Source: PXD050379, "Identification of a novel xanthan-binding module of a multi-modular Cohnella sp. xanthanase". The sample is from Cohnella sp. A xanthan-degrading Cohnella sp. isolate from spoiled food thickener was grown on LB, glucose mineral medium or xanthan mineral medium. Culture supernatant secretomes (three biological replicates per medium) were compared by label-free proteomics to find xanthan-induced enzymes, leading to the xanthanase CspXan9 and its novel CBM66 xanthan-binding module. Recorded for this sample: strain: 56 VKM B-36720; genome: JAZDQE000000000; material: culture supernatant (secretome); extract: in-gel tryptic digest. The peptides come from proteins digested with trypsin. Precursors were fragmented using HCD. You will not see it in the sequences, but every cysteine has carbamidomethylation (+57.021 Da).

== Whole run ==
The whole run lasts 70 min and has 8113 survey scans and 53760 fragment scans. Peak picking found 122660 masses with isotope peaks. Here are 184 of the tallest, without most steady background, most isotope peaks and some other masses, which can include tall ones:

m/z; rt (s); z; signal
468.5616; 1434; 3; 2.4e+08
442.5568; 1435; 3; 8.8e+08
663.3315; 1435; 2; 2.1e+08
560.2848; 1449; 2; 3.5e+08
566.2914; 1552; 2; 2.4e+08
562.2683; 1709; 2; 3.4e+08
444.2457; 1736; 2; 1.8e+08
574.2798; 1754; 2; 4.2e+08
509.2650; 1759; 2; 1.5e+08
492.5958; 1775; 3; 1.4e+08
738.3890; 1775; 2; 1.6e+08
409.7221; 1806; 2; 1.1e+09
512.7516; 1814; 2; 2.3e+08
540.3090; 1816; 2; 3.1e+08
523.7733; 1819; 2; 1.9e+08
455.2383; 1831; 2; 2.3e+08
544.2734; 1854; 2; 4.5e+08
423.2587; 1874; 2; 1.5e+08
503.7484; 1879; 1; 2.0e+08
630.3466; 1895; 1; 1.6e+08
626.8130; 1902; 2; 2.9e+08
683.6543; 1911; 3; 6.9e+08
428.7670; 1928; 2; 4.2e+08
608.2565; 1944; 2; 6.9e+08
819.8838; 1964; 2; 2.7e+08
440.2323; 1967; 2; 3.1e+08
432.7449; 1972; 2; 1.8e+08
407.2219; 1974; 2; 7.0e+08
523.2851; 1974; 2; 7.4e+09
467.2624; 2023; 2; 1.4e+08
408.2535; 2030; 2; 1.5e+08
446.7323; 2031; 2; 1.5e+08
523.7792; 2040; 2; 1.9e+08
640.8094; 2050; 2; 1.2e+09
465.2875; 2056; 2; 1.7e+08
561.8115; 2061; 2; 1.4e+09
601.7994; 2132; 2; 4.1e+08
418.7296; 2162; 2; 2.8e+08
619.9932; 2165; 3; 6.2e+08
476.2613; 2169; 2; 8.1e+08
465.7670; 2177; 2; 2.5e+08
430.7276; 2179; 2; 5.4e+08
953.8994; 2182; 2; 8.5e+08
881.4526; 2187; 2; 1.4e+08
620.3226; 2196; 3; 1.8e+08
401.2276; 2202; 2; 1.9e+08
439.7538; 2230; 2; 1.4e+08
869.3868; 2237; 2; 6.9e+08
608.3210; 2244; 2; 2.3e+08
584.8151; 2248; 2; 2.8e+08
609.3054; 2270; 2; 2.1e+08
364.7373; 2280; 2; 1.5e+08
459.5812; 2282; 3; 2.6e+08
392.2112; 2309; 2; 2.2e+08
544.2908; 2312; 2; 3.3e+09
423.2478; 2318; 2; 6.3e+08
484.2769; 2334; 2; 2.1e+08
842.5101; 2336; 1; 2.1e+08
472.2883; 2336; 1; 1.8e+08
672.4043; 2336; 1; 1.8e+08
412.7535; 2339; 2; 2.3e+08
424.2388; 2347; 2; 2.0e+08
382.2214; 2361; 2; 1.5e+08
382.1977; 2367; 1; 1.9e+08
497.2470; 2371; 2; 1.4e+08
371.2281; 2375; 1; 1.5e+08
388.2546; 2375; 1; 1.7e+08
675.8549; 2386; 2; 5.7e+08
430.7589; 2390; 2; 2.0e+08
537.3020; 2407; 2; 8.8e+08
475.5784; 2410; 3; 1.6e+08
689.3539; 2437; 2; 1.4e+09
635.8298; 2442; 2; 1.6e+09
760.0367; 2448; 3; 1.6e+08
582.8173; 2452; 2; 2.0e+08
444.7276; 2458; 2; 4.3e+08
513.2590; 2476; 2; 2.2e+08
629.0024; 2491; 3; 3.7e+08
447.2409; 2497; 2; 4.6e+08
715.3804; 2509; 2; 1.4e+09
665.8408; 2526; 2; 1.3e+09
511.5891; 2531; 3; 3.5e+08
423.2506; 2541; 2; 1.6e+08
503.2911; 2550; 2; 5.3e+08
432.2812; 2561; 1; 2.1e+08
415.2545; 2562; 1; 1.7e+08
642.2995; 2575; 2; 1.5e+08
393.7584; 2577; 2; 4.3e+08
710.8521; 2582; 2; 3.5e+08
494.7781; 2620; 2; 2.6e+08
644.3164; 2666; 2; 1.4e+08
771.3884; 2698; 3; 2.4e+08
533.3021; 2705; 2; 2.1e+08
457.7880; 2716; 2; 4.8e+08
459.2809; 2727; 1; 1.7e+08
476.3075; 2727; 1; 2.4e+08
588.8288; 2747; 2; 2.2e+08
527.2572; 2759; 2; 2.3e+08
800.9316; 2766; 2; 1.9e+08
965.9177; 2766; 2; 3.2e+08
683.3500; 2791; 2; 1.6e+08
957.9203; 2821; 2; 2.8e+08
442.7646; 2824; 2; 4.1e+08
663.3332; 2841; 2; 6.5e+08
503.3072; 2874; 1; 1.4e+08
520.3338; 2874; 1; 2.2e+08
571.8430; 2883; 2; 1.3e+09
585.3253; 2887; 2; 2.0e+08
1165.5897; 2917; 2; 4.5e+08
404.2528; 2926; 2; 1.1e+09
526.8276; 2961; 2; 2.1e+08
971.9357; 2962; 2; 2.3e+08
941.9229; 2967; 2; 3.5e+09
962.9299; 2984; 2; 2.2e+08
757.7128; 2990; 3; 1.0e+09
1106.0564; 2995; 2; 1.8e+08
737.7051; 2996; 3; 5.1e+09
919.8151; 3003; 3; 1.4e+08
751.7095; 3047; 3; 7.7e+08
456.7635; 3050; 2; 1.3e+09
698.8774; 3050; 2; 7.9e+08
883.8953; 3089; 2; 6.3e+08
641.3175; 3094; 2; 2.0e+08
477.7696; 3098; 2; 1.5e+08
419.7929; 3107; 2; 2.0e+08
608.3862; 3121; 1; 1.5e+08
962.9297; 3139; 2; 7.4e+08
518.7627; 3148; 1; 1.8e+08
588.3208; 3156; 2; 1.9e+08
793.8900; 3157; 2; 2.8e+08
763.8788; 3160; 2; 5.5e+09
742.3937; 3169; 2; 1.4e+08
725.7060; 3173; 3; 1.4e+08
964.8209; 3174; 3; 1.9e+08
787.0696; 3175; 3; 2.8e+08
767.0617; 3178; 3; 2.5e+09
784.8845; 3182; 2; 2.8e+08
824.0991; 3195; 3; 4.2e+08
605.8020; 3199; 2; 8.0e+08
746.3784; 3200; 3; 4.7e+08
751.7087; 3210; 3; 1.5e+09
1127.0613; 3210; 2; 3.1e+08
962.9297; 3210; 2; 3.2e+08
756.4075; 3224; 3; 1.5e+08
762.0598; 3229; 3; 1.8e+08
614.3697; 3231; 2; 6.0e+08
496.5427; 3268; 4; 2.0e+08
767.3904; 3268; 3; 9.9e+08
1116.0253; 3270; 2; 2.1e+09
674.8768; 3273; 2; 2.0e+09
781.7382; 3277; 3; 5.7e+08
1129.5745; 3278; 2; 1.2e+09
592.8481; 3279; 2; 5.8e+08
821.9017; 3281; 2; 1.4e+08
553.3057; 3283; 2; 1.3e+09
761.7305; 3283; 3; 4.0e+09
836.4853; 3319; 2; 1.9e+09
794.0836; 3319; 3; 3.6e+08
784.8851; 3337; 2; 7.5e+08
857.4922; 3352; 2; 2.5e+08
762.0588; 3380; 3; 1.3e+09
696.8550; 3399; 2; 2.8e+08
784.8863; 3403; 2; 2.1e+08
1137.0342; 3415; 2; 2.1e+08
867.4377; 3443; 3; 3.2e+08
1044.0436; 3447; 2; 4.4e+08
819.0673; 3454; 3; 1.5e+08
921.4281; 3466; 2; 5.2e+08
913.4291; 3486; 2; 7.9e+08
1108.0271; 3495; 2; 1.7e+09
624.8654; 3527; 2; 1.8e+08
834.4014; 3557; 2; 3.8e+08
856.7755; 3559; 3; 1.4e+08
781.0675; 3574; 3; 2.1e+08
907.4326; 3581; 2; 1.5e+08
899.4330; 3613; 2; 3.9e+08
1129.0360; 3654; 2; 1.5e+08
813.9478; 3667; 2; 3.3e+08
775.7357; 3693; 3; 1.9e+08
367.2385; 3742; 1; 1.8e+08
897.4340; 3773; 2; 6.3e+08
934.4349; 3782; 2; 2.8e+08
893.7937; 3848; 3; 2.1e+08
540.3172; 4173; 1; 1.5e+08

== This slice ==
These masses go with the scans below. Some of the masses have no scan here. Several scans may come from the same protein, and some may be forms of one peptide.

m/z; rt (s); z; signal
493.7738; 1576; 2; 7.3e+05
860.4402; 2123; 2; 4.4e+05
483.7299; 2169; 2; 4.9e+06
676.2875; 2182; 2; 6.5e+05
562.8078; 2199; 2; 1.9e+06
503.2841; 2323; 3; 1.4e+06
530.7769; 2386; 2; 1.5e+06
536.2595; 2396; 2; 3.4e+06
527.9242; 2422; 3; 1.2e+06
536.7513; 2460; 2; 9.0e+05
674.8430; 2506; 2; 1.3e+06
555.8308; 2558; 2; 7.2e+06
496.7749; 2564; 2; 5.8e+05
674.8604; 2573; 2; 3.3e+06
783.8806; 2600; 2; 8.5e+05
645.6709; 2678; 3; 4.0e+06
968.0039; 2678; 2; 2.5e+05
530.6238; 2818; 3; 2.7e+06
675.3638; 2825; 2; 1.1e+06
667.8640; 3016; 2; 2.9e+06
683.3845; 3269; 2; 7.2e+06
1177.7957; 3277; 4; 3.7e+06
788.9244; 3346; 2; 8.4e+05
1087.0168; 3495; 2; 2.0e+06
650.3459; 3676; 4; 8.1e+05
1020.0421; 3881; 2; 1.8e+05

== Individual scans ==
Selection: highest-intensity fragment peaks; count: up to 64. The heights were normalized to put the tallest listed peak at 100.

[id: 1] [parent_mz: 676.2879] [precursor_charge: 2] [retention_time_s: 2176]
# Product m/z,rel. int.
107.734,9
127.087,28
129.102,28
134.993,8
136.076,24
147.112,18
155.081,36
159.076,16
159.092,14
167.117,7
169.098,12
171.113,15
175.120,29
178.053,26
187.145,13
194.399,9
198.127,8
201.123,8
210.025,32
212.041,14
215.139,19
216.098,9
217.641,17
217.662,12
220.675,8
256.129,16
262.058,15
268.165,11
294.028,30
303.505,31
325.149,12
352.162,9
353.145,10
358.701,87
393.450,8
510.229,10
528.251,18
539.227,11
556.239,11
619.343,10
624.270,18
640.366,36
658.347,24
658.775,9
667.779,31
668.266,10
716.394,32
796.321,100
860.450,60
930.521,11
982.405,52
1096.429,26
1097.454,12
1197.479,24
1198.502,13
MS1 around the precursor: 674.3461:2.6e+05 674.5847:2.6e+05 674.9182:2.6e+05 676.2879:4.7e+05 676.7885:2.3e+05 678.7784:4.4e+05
Hits:
1) GPTNWGDNYGDR	0.99
Fragment ions: a(2) = 127.087 | imm Y = 136.076 | b(2) = 155.081 | imm W = 159.092 | y(1) = 175.120 | b(3) = 256.129 | b(4)-H2O = 352.162 | b(4)-NH3 = 353.145 | y(4) = 510.229 | b(5)-NH3 = 539.227 | y(5) = 624.270 | p-NH3++ = 667.779 | y(7) = 796.321 | y(8) = 982.405 | y(9) = 1096.429 | y(10) = 1197.479

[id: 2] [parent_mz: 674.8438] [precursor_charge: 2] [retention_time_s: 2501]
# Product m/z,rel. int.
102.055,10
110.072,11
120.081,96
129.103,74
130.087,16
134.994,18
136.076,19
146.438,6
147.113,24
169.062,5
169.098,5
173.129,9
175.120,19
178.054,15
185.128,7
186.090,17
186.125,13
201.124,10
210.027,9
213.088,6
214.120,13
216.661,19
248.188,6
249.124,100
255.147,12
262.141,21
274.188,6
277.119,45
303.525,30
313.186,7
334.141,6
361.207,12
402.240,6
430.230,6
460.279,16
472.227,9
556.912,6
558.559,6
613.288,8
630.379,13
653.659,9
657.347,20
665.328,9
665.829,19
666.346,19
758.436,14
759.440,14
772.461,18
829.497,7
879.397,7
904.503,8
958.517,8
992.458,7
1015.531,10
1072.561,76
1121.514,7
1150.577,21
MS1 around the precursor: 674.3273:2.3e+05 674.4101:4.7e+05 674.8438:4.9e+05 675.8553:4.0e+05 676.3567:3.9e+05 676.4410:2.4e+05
Hits:
1) FEGGGEVNVVVDK	0.99
Fragment ions: imm E = 102.055 | imm F = 120.081 | y(1)-H2O = 129.103 | y(1)-NH3 = 130.087 | y(1) = 147.113 | int VN-CO = 186.125 | int VN = 214.120 | a(2) = 249.124 | y(2) = 262.141 | b(2) = 277.119 | int VNV = 313.186 | b(3) = 334.141 | y(3) = 361.207 | y(4) = 460.279 | p-H2O++ = 665.829 | y(7) = 772.461 | y(9) = 958.517 | y(10) = 1015.531 | y(11) = 1072.561

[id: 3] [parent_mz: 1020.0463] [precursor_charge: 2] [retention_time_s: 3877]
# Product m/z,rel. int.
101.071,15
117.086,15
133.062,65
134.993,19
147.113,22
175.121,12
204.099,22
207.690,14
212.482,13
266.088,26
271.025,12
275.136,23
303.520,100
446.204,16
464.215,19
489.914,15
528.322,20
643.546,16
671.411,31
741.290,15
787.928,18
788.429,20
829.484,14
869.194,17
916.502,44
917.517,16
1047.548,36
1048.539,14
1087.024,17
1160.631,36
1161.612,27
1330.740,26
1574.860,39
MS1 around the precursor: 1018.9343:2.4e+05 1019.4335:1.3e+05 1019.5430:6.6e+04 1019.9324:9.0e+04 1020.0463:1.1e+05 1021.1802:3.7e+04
Hits:
1) TSGFAPFGILMSASPNVTIK selected as M+1	0.90
Fragment ions: y(1) = 147.113 | b(5)-H2O = 446.204 | b(5) = 464.215 | y(6) = 671.411 | y(15)++ = 787.928 | y(15)++ 13C = 788.429 | y(8) = 829.484 | y(9) = 916.502 | y(10) = 1047.548 | y(11) = 1160.631 | y(13) = 1330.740 | y(15) = 1574.860

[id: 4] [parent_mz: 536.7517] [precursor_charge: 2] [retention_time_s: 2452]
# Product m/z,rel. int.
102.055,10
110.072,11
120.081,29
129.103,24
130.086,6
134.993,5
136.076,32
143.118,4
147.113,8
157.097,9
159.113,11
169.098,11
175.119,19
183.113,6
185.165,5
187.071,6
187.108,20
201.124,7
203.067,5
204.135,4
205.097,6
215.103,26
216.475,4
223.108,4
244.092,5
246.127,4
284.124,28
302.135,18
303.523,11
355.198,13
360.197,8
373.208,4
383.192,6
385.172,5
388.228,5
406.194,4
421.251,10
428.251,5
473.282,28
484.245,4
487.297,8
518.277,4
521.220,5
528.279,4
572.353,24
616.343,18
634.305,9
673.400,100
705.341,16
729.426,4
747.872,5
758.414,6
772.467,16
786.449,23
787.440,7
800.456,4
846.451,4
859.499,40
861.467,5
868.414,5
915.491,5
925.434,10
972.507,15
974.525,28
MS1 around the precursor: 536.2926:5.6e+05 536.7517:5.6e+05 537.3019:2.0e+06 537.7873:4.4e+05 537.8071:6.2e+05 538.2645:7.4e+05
Hits:
1) FGYALDSN[Deamidated]GK	0.90
Fragment ions: imm F = 120.081 | y(1)-H2O = 129.103 | y(1)-NH3 = 130.086 | imm Y = 136.076 | y(1) = 147.113 | y(2)-NH3 = 187.108 | y(2) = 204.135 | b(2) = 205.097 | y(3)-NH3 = 302.135 | y(4) = 406.194 | y(5) = 521.220 | y(6) = 634.305 | y(7) = 705.341 | y(8) = 868.414 | y(9) = 925.434

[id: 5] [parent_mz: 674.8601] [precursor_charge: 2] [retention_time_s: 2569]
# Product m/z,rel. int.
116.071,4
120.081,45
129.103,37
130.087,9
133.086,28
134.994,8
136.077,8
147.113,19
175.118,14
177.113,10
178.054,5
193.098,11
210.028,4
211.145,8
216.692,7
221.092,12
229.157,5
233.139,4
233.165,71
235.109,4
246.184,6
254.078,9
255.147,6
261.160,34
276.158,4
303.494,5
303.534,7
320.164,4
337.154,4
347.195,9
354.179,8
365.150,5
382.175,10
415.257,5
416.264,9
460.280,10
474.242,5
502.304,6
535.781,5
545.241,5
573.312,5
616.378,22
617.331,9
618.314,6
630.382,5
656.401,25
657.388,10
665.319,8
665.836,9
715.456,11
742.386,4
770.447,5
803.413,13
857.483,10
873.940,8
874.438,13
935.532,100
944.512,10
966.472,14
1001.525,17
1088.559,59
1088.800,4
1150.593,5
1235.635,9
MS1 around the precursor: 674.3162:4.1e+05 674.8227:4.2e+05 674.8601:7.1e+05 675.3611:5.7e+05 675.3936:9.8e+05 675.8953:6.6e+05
Hits:
1) IFSGSSNPVLAEK	0.99
Fragment ions: imm F = 120.081 | y(1)-H2O = 129.103 | y(1)-NH3 = 130.087 | y(1) = 147.113 | a(2) = 233.165 | int FS = 235.109 | b(2) = 261.160 | y(2) = 276.158 | y(3) = 347.195 | y(4) = 460.280 | b(5)-H2O = 474.242 | y(11)-H2O++ = 535.781 | y(12)++ = 618.314 | y(6) = 656.401 | y(7) = 770.447 | y(8) = 857.483 | y(9) = 944.512 | y(10) = 1001.525 | y(11) = 1088.559 | y(12) = 1235.635

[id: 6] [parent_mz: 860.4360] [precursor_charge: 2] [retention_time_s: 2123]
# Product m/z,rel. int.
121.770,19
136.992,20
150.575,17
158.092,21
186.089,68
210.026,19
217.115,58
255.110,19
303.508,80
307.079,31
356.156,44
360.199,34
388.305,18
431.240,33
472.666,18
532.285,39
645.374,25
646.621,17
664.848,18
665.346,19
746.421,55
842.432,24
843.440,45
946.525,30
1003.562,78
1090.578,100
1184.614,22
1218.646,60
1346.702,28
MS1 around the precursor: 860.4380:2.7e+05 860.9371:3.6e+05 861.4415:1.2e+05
Hits:
1) NASTQQSGSITLTAGQR	0.99
Fragment ions: a(2) = 158.092 | b(2) = 186.089 | b(3)-H2O = 255.110 | b(4)-H2O = 356.156 | y(3) = 360.199 | y(4) = 431.240 | y(5) = 532.285 | y(6) = 645.374 | y(13)-H2O++ = 664.848 | y(13)-NH3++ = 665.346 | y(7) = 746.421 | y(9) = 946.525 | y(10) = 1003.562 | y(11) = 1090.578 | y(12) = 1218.646 | y(13) = 1346.702

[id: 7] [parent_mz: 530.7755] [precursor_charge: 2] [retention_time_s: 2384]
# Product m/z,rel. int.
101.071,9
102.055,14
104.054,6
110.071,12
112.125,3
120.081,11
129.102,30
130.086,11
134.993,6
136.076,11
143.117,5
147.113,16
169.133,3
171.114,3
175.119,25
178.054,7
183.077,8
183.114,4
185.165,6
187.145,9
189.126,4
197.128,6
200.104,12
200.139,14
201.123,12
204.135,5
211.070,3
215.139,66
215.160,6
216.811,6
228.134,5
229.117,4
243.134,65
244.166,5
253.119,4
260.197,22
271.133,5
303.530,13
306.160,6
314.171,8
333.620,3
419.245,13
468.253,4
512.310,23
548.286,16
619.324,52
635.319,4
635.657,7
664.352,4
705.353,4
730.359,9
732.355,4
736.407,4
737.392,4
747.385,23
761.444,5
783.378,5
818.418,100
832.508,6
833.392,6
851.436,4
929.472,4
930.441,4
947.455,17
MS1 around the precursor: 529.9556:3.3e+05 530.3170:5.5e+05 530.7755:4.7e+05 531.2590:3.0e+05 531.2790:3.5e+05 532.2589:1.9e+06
Hits: no reliable match

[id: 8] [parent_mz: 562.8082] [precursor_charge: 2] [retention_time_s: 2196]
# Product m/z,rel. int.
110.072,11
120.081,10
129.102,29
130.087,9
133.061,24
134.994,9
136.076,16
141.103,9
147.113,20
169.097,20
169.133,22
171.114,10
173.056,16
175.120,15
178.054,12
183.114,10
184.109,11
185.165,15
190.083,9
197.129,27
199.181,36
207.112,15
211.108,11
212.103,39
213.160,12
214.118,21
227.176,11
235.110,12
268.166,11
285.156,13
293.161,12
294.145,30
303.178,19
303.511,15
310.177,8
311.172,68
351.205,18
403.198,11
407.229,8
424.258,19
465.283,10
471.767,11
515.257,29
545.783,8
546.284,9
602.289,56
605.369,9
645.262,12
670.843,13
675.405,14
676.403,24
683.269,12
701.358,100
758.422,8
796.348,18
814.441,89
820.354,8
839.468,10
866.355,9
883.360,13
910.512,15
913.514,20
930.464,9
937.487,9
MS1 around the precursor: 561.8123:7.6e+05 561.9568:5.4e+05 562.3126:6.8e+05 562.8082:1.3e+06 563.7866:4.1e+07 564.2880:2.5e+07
Hits:
1) NPVIVSPDAGR	0.99
Fragment ions: int PV-CO = 169.133 | y(1) = 175.120 | a(2) = 184.109 | int VI-CO = 185.165 | int PV = 197.129 | b(2) = 212.103 | int VI = 213.160 | b(3)-H2O = 293.161 | b(3)-NH3 = 294.145 | y(3) = 303.178 | b(3) = 311.172 | b(4)-NH3 = 407.229 | b(4) = 424.258 | y(5) = 515.257 | y(6) = 602.289 | y(7) = 701.358 | y(8) = 814.441 | y(9) = 913.514

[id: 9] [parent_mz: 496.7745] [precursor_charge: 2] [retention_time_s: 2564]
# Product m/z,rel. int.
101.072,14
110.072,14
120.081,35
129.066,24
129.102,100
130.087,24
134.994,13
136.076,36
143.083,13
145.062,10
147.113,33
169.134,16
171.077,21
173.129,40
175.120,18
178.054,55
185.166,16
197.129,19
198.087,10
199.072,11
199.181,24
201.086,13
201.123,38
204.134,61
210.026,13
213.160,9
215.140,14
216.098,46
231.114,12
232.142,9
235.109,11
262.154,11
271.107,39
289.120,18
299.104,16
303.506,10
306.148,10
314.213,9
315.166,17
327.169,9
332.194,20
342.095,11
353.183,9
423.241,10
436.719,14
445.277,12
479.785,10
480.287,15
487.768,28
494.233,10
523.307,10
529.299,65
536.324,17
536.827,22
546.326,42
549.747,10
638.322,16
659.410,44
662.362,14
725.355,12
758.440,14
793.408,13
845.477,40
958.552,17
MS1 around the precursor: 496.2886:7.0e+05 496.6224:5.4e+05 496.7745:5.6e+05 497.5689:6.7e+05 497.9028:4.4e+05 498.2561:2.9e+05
Hits:
1) [Acetyl]-QYITIQGK	0.85
Fragment ions: imm Q = 101.072 | y(1)-H2O = 129.102 | y(1)-NH3 = 130.087 | imm Y = 136.076 | a(1) = 143.083 | y(1) = 147.113 | b(1) = 171.077 | y(2) = 204.134 | a(2) = 306.148 | y(3)-NH3 = 315.166 | y(3) = 332.194 | y(4) = 445.277 | p-H2O++ = 487.768 | y(5)-NH3 = 529.299 | y(5) = 546.326 | y(6) = 659.410

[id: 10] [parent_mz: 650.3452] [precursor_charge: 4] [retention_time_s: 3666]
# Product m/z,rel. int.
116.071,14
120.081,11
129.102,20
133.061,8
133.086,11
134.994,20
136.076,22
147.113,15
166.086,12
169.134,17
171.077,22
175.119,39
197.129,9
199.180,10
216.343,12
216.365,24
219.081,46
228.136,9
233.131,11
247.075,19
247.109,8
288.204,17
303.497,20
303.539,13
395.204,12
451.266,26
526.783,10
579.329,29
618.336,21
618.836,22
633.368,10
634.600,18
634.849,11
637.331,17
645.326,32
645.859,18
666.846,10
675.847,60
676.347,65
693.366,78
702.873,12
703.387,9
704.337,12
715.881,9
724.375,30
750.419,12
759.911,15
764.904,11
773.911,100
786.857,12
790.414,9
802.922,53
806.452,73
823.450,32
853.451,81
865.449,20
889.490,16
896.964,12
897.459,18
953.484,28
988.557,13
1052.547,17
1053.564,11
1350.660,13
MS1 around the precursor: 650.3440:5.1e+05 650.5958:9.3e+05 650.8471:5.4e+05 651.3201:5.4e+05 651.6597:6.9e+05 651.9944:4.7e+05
Hits:
1) ASVHELLDKLEDPVVM[Oxidation]LNQYIR	0.99
Fragment ions: imm Y = 136.076 | int PV-CO = 169.134 | y(1) = 175.119 | int PV = 197.129 | int LN = 228.136 | int VM[Oxidation] = 247.109 | y(2) = 288.204 | b(4) = 395.204 | y(3) = 451.266 | y(8)++ = 526.783 | y(4) = 579.329 | b(11)++ = 618.336 | b(11)++ 13C = 618.836 | b(6) = 637.331 | b(12)-H2O++ = 666.846 | b(12)++ = 675.847 | y(5)-NH3 = 676.347 | y(5) = 693.366 | b(13)++ = 724.375 | b(7) = 750.419 | b(14)-H2O++ = 764.904 | b(14)++ = 773.911 | y(6) = 806.452 | b(15)++ = 823.450 | b(8) = 865.449 | y(7)-CH4SO = 889.490 | b(16)++ = 896.964 | b(16)++ 13C = 897.459 | y(7) = 953.484 | y(8)-CH4SO = 988.557 | y(8) = 1052.547

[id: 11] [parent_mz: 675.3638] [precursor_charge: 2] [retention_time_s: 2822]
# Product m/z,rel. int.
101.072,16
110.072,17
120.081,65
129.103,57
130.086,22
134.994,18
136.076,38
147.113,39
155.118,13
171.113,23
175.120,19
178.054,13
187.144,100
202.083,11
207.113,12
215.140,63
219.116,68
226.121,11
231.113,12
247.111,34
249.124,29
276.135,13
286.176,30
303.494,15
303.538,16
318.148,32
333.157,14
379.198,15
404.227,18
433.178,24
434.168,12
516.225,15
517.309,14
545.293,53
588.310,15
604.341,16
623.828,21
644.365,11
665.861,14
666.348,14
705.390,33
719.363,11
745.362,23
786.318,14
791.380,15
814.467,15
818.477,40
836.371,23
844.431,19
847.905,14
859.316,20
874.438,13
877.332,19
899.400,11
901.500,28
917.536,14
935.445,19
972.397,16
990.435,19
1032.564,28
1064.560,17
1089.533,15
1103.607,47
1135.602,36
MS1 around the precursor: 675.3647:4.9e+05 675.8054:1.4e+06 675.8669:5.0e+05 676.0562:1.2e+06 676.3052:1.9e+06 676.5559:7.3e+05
Hits:
1) M[Oxidation]VADVLTTVGATR	0.90
Fragment ions: y(1) = 175.120 | a(2) = 219.116 | b(2) = 247.111 | b(3) = 318.148 | y(4) = 404.227 | b(4) = 433.178 | y(6) = 604.341 | p-H2O++ = 666.348 | y(7) = 705.390 | y(8) = 818.477 | y(9) = 917.536 | y(10) = 1032.564 | y(11) = 1103.607

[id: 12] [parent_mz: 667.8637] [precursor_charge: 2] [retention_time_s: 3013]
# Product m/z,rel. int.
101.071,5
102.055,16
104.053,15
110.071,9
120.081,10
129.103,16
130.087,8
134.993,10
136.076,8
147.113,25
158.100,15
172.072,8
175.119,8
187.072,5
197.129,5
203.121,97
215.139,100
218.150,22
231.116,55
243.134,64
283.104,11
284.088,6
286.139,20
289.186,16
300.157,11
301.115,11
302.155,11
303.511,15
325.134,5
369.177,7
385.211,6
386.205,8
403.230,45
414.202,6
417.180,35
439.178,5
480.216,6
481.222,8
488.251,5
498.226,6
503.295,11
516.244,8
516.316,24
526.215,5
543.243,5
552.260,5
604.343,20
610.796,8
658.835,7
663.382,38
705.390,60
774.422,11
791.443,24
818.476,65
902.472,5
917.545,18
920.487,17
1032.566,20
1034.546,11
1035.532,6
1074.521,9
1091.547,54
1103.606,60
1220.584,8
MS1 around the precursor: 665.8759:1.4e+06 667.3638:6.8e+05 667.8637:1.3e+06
Hits:
1) MVADVLTTVGATR selected as M+1	0.99
Fragment ions: imm M = 104.053 | y(1) = 175.119 | a(2) = 203.121 | b(2) = 231.116 | int VAD = 286.139 | b(3) = 302.155 | int VADV = 385.211 | b(4) = 417.180 | a(5) = 488.251 | y(5) = 503.295 | b(5) = 516.244 | y(6) = 604.343 | y(7) = 705.390 | y(8) = 818.476 | y(9) = 917.545 | y(10) = 1032.566 | y(11) = 1103.606

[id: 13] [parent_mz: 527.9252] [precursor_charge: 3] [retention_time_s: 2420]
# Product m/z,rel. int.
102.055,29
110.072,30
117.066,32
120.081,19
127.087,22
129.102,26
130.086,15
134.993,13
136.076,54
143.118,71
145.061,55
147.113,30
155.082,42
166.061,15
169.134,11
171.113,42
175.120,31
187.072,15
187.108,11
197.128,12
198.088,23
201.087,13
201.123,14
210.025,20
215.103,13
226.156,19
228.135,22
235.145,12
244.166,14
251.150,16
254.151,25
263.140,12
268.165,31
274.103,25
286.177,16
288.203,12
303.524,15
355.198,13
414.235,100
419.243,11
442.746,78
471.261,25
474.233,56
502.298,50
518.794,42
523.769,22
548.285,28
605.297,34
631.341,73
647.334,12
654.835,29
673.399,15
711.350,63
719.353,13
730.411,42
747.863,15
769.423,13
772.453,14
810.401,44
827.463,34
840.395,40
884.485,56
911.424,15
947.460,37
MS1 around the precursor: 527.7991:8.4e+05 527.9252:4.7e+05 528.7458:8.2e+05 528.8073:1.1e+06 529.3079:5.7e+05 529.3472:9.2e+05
Hits:
1) SGEVYVHYEETIR	0.99
Fragment ions: imm E = 102.055 | imm H = 110.072 | a(2) = 117.066 | imm Y = 136.076 | b(2) = 145.061 | y(1) = 175.120 | b(3) = 274.103 | y(2) = 288.203 | y(7)++ = 474.233 | y(8)++ = 523.769 | y(9)++ = 605.297 | y(5) = 647.334 | y(10)++ = 654.835 | y(11)++ = 719.353 | y(12)++ = 747.863 | y(6) = 810.401 | y(7) = 947.460
Looks chimeric with: GLGPVEGANLK (2+, m/z 527.80): y(1) = 147.113 | b(2) = 171.113 | b(3) = 228.135 | y(5) = 502.298 | y(6) = 631.341 | y(7) = 730.411 | y(8) = 827.463 | y(9) = 884.485

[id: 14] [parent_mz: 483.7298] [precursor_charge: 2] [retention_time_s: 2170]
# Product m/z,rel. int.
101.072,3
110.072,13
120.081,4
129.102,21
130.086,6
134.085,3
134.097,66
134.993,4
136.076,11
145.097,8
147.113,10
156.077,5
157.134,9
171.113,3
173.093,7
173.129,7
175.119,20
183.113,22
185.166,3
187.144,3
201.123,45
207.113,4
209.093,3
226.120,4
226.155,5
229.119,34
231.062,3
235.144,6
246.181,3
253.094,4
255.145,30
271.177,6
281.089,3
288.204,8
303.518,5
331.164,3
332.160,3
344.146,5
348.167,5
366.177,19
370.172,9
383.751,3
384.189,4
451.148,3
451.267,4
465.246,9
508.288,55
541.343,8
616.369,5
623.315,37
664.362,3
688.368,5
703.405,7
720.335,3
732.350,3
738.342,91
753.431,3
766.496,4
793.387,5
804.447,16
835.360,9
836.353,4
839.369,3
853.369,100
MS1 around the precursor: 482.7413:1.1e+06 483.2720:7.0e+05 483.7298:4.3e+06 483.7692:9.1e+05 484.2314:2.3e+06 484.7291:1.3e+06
Hits:
1) LDDDGYIR	0.99
Fragment ions: imm Y = 136.076 | y(1) = 175.119 | a(2) = 201.123 | b(2) = 229.119 | int DD = 231.062 | y(2)-NH3 = 271.177 | y(2) = 288.204 | b(3) = 344.146 | int DDGY = 451.148 | y(3) = 451.267 | y(4) = 508.288 | y(5) = 623.315 | y(6)-H2O = 720.335 | y(6) = 738.342 | y(7)-H2O = 835.360 | y(7) = 853.369

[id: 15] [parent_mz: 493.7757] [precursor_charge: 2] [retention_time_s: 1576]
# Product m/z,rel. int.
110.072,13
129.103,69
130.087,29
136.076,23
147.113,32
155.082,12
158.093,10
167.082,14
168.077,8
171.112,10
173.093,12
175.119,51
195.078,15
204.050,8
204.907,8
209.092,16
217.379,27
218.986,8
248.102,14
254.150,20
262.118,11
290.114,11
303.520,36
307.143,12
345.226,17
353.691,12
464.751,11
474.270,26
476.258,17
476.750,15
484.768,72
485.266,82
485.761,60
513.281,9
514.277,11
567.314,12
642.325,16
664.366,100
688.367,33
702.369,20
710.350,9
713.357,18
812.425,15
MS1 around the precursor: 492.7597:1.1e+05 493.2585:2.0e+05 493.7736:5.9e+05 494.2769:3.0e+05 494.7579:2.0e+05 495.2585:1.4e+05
Hits:
1) QRLDEAVR	0.98
Fragment ions: y(1)-NH3 = 158.093 | y(1) = 175.119 | y(3) = 345.226 | y(4) = 474.270 | p-H2O++ = 484.768 | p-NH3++ = 485.266 | b(4) = 513.281 | b(5) = 642.325 | y(6) = 702.369 | b(6) = 713.357 | b(7) = 812.425

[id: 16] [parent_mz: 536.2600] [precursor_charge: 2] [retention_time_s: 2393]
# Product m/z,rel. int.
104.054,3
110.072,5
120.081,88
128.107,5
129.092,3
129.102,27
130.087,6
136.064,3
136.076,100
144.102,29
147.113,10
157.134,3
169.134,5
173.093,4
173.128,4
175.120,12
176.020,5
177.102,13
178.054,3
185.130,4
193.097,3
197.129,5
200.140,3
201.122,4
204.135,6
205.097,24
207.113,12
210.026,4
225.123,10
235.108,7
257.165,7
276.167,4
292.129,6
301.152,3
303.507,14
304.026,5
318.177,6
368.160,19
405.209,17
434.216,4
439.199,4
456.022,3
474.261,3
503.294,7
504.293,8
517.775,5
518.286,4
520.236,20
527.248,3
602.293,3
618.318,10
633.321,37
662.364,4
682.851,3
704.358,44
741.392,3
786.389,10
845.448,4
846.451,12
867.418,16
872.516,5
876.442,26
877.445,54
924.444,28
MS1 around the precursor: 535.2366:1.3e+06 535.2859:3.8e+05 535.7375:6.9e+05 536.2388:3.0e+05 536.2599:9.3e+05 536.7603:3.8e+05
Against scan 4, the neutral mass is about 0.98 Da lighter. The peaks in common include that scan's b(2), y(1) and y(2). Moved by the same mass: that scan's y(4) to 405.209, y(5) to 520.236, y(6) to 633.321, y(7) to 704.358, y(8) to 867.418.
Hits:
1) FGYALDSNGK	0.99
Fragment ions: imm F = 120.081 | y(1)-H2O = 129.102 | y(1)-NH3 = 130.087 | imm Y = 136.076 | y(1) = 147.113 | int AL-CO = 157.134 | a(2) = 177.102 | int AL = 185.130 | y(2) = 204.135 | b(2) = 205.097 | int YA-CO = 207.113 | int YA = 235.108 | int GYA = 292.129 | y(3)-NH3 = 301.152 | y(3) = 318.177 | b(3) = 368.160 | y(4) = 405.209 | y(8)++ = 434.216 | b(4) = 439.199 | y(5) = 520.236 | y(6) = 633.321 | y(7) = 704.358 | y(8) = 867.418 | y(9) = 924.444

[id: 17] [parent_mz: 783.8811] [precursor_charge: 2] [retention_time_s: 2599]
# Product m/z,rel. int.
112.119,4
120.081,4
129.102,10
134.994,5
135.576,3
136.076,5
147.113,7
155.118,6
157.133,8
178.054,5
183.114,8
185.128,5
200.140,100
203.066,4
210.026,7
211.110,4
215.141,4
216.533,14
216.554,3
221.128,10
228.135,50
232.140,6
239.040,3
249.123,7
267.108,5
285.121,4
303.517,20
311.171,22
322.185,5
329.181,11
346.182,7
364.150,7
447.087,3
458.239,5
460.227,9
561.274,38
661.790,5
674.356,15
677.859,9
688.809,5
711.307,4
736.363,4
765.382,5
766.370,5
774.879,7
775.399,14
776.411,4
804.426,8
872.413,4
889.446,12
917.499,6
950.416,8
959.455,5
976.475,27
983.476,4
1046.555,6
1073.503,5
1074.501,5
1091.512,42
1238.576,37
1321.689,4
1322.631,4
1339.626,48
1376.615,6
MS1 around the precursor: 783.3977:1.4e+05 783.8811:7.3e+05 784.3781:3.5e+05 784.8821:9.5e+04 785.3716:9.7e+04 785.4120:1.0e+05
Hits:
1) NITFDSNTITNNGR	0.99
Fragment ions: imm F = 120.081 | a(2) = 200.140 | int DS = 203.066 | b(2)-NH3 = 211.110 | int TF-CO = 221.128 | b(2) = 228.135 | y(2) = 232.140 | int TF = 249.123 | b(3)-H2O = 311.171 | b(3) = 329.181 | y(3) = 346.182 | int TFD = 364.150 | b(4)-H2O = 458.239 | y(4) = 460.227 | y(5) = 561.274 | y(12)-NH3++ = 661.790 | y(6) = 674.356 | p-H2O++ = 774.879 | y(7) = 775.399 | y(8)-NH3 = 872.413 | y(8) = 889.446 | y(9)-NH3 = 959.455 | y(9) = 976.475 | y(10)-H2O = 1073.503 | y(10)-H2O 13C = 1074.501 | y(10) = 1091.512 | y(11) = 1238.576 | y(12) = 1339.626

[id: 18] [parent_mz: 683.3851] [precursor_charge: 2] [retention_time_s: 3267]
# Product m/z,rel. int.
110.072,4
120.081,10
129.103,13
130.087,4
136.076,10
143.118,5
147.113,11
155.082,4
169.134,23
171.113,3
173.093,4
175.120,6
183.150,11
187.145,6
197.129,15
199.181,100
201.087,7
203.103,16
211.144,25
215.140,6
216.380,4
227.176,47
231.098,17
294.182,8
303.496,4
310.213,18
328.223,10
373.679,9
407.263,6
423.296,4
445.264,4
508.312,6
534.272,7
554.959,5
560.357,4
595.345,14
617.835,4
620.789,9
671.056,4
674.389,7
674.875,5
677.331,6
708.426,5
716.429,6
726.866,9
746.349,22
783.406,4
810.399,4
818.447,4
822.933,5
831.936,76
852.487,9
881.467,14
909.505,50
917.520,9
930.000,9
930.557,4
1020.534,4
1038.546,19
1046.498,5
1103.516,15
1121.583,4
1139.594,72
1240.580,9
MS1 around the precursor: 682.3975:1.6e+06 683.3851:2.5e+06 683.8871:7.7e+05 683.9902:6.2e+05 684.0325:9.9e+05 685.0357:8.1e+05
Hits:
1) IITEGGSISTLFK	0.99
Fragment ions: imm F = 120.081 | y(1)-H2O = 129.103 | y(1)-NH3 = 130.087 | y(1) = 147.113 | int IT-CO = 187.145 | int IT-H2O = 197.129 | a(2) = 199.181 | int TE-CO = 203.103 | int IT = 215.140 | b(2) = 227.176 | int TE = 231.098 | y(2) = 294.182 | b(3)-H2O = 310.213 | b(3) = 328.223 | y(3) = 407.263 | y(4) = 508.312 | y(5) = 595.345 | y(12)-H2O++ = 617.835 | p-NH3++ = 674.875 | y(6) = 708.426 | y(8) = 852.487 | y(9) = 909.505 | y(10)-H2O = 1020.534 | y(10) = 1038.546 | y(11)-H2O = 1121.583 | y(11) = 1139.594

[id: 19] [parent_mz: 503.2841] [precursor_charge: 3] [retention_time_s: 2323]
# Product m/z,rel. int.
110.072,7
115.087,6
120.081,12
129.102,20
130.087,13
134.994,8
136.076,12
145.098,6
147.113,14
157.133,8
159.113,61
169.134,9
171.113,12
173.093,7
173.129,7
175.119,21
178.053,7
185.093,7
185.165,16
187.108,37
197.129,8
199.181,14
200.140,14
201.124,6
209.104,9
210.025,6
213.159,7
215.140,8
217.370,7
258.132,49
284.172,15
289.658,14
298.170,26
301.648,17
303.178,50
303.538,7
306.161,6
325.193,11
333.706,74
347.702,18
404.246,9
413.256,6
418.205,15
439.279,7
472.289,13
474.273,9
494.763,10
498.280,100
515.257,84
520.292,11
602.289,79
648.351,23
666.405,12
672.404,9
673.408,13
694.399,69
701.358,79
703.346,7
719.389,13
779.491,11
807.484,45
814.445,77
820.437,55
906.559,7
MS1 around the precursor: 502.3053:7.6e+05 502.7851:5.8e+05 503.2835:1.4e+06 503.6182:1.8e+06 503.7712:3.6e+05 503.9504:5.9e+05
Relative to scan 8, this peptide measures about 383.23 Da heavier. Shared peaks include scan 8's y(1), y(3), y(5), y(6), y(7) and y(8). Moved by the same mass: that scan's b(3) to 694.399 (b(6) here), b(4) to 807.484 (b(7) here).
Hits:
1) NIRNPVIVSPDAGR	0.99
Fragment ions: int VS-CO = 159.113 | int PV-CO = 169.134 | y(1) = 175.119 | int SP = 185.093 | int VI-CO = 185.165 | int VS = 187.108 | int PV = 197.129 | a(2) = 200.140 | int VI = 213.159 | y(5)++ = 258.132 | b(5)-NH3++ = 289.658 | b(5)++ = 298.170 | y(6)++ = 301.648 | y(3) = 303.178 | b(6)++ = 347.702 | b(7)++ = 404.246 | y(4) = 418.205 | b(4) = 498.280 | y(5) = 515.257 | y(6) = 602.289 | a(6) = 666.405 | b(6) = 694.399 | y(7) = 701.358 | a(7) = 779.491 | b(7) = 807.484 | y(8) = 814.445 | b(8) = 906.559

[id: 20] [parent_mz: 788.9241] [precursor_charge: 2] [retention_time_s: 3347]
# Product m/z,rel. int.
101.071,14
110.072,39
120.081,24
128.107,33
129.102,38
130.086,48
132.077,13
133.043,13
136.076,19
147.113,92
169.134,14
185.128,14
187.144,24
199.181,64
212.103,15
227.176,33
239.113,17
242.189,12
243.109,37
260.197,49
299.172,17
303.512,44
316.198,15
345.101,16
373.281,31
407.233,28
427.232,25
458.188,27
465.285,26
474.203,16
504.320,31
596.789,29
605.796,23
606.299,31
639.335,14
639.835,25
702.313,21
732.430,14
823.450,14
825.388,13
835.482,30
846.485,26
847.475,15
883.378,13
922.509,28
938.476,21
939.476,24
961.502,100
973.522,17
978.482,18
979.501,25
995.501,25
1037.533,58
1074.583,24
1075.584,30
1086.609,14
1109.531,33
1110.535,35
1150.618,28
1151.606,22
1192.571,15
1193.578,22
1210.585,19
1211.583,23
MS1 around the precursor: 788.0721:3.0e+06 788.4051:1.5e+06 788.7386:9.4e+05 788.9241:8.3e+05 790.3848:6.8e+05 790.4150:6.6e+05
Hits:
1) LANQLDSPFAIM[Oxidation]IK	0.99
Fragment ions: imm Q = 101.071 | imm F = 120.081 | y(1)-H2O = 129.102 | y(1)-NH3 = 130.086 | y(1) = 147.113 | b(2) = 185.128 | y(2)-H2O = 242.189 | y(2) = 260.197 | b(3) = 299.172 | y(3) = 407.233 | b(4) = 427.232 | y(7) = 835.482 | y(8) = 922.509 | y(9) = 1037.533 | y(10) = 1150.618

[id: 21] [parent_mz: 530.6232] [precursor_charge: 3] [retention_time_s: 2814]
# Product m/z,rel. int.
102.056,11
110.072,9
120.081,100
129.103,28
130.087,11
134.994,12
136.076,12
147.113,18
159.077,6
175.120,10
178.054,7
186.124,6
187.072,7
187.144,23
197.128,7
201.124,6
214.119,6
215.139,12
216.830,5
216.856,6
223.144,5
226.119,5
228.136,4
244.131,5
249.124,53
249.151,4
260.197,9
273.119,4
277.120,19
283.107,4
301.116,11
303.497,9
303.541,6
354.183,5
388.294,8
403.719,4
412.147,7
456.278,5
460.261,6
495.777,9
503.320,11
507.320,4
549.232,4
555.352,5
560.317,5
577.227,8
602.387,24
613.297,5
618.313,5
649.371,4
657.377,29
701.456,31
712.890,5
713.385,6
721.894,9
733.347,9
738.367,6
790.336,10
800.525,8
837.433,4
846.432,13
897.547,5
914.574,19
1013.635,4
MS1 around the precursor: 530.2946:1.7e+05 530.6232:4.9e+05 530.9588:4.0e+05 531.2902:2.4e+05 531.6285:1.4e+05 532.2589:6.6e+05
Compared with scan 2, this peptide measures about 241.17 Da heavier. The peaks in common include scan 2's b(2) and y(1). Shifted by that mass: scan 2's y(2) to 503.320 (y(4) here), y(3) to 602.387 (y(5) here), y(4) to 701.456 (y(6) here), y(7) to 1013.635 (y(9) here).
Hits:
1) FEGGGEVNVVVDKIK	0.99
Fragment ions: imm E = 102.056 | imm F = 120.081 | y(1)-H2O = 129.103 | y(1)-NH3 = 130.087 | y(1) = 147.113 | int EG-CO = 159.077 | int VN-CO = 186.124 | int EG = 187.072 | int VN = 214.119 | int DK = 244.131 | a(2) = 249.124 | y(2) = 260.197 | b(2) = 277.120 | int EGGG = 301.116 | y(3) = 388.294 | y(4) = 503.320 | y(9)++ = 507.320 | a(6) = 549.232 | b(6) = 577.227 | y(5) = 602.387 | y(13)++ = 657.377 | y(6) = 701.456 | y(14)-H2O++ = 712.890 | b(14)-H2O++ = 713.385 | y(14)++ = 721.894 | b(8) = 790.336 | y(7) = 800.525 | y(8)-NH3 = 897.547 | y(8) = 914.574 | y(9) = 1013.635

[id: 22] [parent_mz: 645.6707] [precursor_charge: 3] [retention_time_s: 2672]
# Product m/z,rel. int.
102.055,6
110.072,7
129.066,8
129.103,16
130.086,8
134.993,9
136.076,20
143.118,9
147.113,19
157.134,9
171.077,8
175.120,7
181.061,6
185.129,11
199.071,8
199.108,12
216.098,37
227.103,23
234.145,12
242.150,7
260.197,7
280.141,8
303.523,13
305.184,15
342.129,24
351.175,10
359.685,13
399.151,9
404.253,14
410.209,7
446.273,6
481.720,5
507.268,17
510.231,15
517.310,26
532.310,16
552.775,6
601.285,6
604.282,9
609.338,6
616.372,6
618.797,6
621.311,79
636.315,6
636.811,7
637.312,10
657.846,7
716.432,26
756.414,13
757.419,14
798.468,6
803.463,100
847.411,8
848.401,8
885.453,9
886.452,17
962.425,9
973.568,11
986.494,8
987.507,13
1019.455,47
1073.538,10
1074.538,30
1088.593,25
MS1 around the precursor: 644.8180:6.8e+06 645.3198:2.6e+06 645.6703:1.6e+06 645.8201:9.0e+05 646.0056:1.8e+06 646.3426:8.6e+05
Hits:
1) AAHAGVNPEDGISAIQVASK	0.99
Fragment ions: imm E = 102.055 | imm H = 110.072 | int AG = 129.066 | y(1)-H2O = 129.103 | y(1)-NH3 = 130.086 | y(1) = 147.113 | int AI-CO = 157.134 | int AI = 185.129 | int PE-CO = 199.108 | int PE = 227.103 | y(2) = 234.145 | int IQ = 242.150 | b(3) = 280.141 | y(3) = 305.184 | int PED = 342.129 | b(4) = 351.175 | b(8)++ = 359.685 | int PEDG = 399.151 | y(4) = 404.253 | b(10)++ = 481.720 | b(6) = 507.268 | b(11)++ = 510.231 | y(5) = 532.310 | b(13)-H2O++ = 601.285 | b(7)-NH3 = 604.282 | b(7) = 621.311 | y(13)++ = 657.846 | y(7) = 716.432 | y(8) = 803.463 | b(9) = 847.411 | b(10) = 962.425 | y(10) = 973.568 | b(11) = 1019.455 | y(11) = 1088.593

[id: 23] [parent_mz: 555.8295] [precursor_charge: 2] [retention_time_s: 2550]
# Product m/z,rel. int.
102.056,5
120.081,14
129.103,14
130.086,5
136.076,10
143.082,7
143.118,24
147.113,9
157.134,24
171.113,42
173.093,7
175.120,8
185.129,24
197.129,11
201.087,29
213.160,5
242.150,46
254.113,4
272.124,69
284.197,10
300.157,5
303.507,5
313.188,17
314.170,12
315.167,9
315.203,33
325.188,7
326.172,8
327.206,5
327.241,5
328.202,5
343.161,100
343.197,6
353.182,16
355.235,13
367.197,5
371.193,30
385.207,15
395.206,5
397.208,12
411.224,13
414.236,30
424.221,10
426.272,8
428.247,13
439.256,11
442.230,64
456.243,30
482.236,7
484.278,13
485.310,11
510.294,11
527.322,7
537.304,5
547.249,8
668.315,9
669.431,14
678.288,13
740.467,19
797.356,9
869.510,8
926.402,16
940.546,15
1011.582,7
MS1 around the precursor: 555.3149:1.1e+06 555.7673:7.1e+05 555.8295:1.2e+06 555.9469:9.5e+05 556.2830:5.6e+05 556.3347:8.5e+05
Hits:
1) GIVLNEGIPAK	0.70
Fragment ions: imm E = 102.056 | y(1)-H2O = 129.103 | y(1)-NH3 = 130.086 | a(2) = 143.118 | y(1) = 147.113 | b(2) = 171.113 | y(3) = 315.203 | y(5) = 485.310 | y(10)++ = 527.322 | y(9) = 940.546

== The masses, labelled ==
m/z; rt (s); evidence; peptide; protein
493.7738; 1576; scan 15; QRLDEAVR; PspA/IM30 family protein (A0ABT6TL28)
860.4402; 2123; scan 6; NASTQQSGSITLTAGQR; Fibronectin type III domain-containing protein (A0ABT6TE32)
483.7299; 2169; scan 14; LDDDGYIR; M20/M25/M40 family metallo-hydrolase (A0ABT6TEX2)
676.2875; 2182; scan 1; GPTNWGDNYGDR; Fibronectin type III domain-containing protein (A0ABT6TE32)
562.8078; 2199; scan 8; NPVIVSPDAGR; prs
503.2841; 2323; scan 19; NIRNPVIVSPDAGR; prs
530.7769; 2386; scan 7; unassigned; -
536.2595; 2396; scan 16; FGYALDSNGK; M20/M25/M40 family metallo-hydrolase (A0ABT6TEX2)
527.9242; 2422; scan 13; SGEVYVHYEETIR; prs
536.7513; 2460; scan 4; FGYALDSN[Deamidated]GK; M20/M25/M40 family metallo-hydrolase (A0ABT6TEX2)
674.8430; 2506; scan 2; FEGGGEVNVVVDK; M20/M25/M40 family metallo-hydrolase (A0ABT6TEX2)
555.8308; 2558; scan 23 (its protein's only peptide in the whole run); GIVLNEGIPAK (uncertain); Cadherin-like protein (A0A3D9KFJ4), if the peptide is right (rests on one peptide)
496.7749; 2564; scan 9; [Acetyl]-QYITIQGK; M20/M25/M40 family metallo-hydrolase (A0ABT6TEX2)
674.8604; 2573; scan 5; IFSGSSNPVLAEK; prs
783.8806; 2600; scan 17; NITFDSNTITNNGR; Fibronectin type III domain-containing protein (A0ABT6TE32)
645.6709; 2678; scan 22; AAHAGVNPEDGISAIQVASK; M20/M25/M40 family metallo-hydrolase (A0ABT6TEX2)
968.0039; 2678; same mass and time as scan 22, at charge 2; AAHAGVNPEDGISAIQVASK; M20/M25/M40 family metallo-hydrolase (A0ABT6TEX2)
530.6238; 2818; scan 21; FEGGGEVNVVVDKIK; M20/M25/M40 family metallo-hydrolase (A0ABT6TEX2)
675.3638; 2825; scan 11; M[Oxidation]VADVLTTVGATR; prs
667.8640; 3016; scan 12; MVADVLTTVGATR selected as M+1; prs
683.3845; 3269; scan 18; IITEGGSISTLFK; prs
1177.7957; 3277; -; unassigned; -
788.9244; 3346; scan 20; LANQLDSPFAIM[Oxidation]IK; prs
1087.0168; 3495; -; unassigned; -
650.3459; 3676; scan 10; ASVHELLDKLEDPVVM[Oxidation]LNQYIR; PspA/IM30 family protein (A0ABT6TL28)
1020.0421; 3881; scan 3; TSGFAPFGILMSASPNVTIK selected as M+1; Fibronectin type III domain-containing protein (A0ABT6TE32)

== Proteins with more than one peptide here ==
- Scans 1, 3, 6 and 17: 4 peptides of Fibronectin type III domain-containing protein (KB449_08990, A0ABT6TE32, Cohnella hashimotonis). These scans cover residues 161-180, 391-404, 1036-1047 and 1101-1117 of its 1157 residues.
- Scans 2, 4, 9, 14, 16, 21 and 22: 6 peptides of M20/M25/M40 family metallo-hydrolase (KB449_10465, A0ABT6TEX2, Cohnella hashimotonis). These scans cover residues 93-100, 162-171, 185-212 and 233-247 of its 376 residues.
- Scans 5, 8, 11, 12, 13, 18, 19 and 20: 7 peptides of Ribose-phosphate pyrophosphokinase (prs, A0ABT6TR82, Cohnella hashimotonis). These scans cover residues 8-20, 39-51, 113-125, 161-174, 181-194 and 300-312 of its 316 residues.
- Scans 10 and 15: 2 peptides of PspA/IM30 family protein (KB449_21300, A0ABT6TL28, Cohnella hashimotonis). These scans cover residues 13-34 and 59-66 of its 231 residues.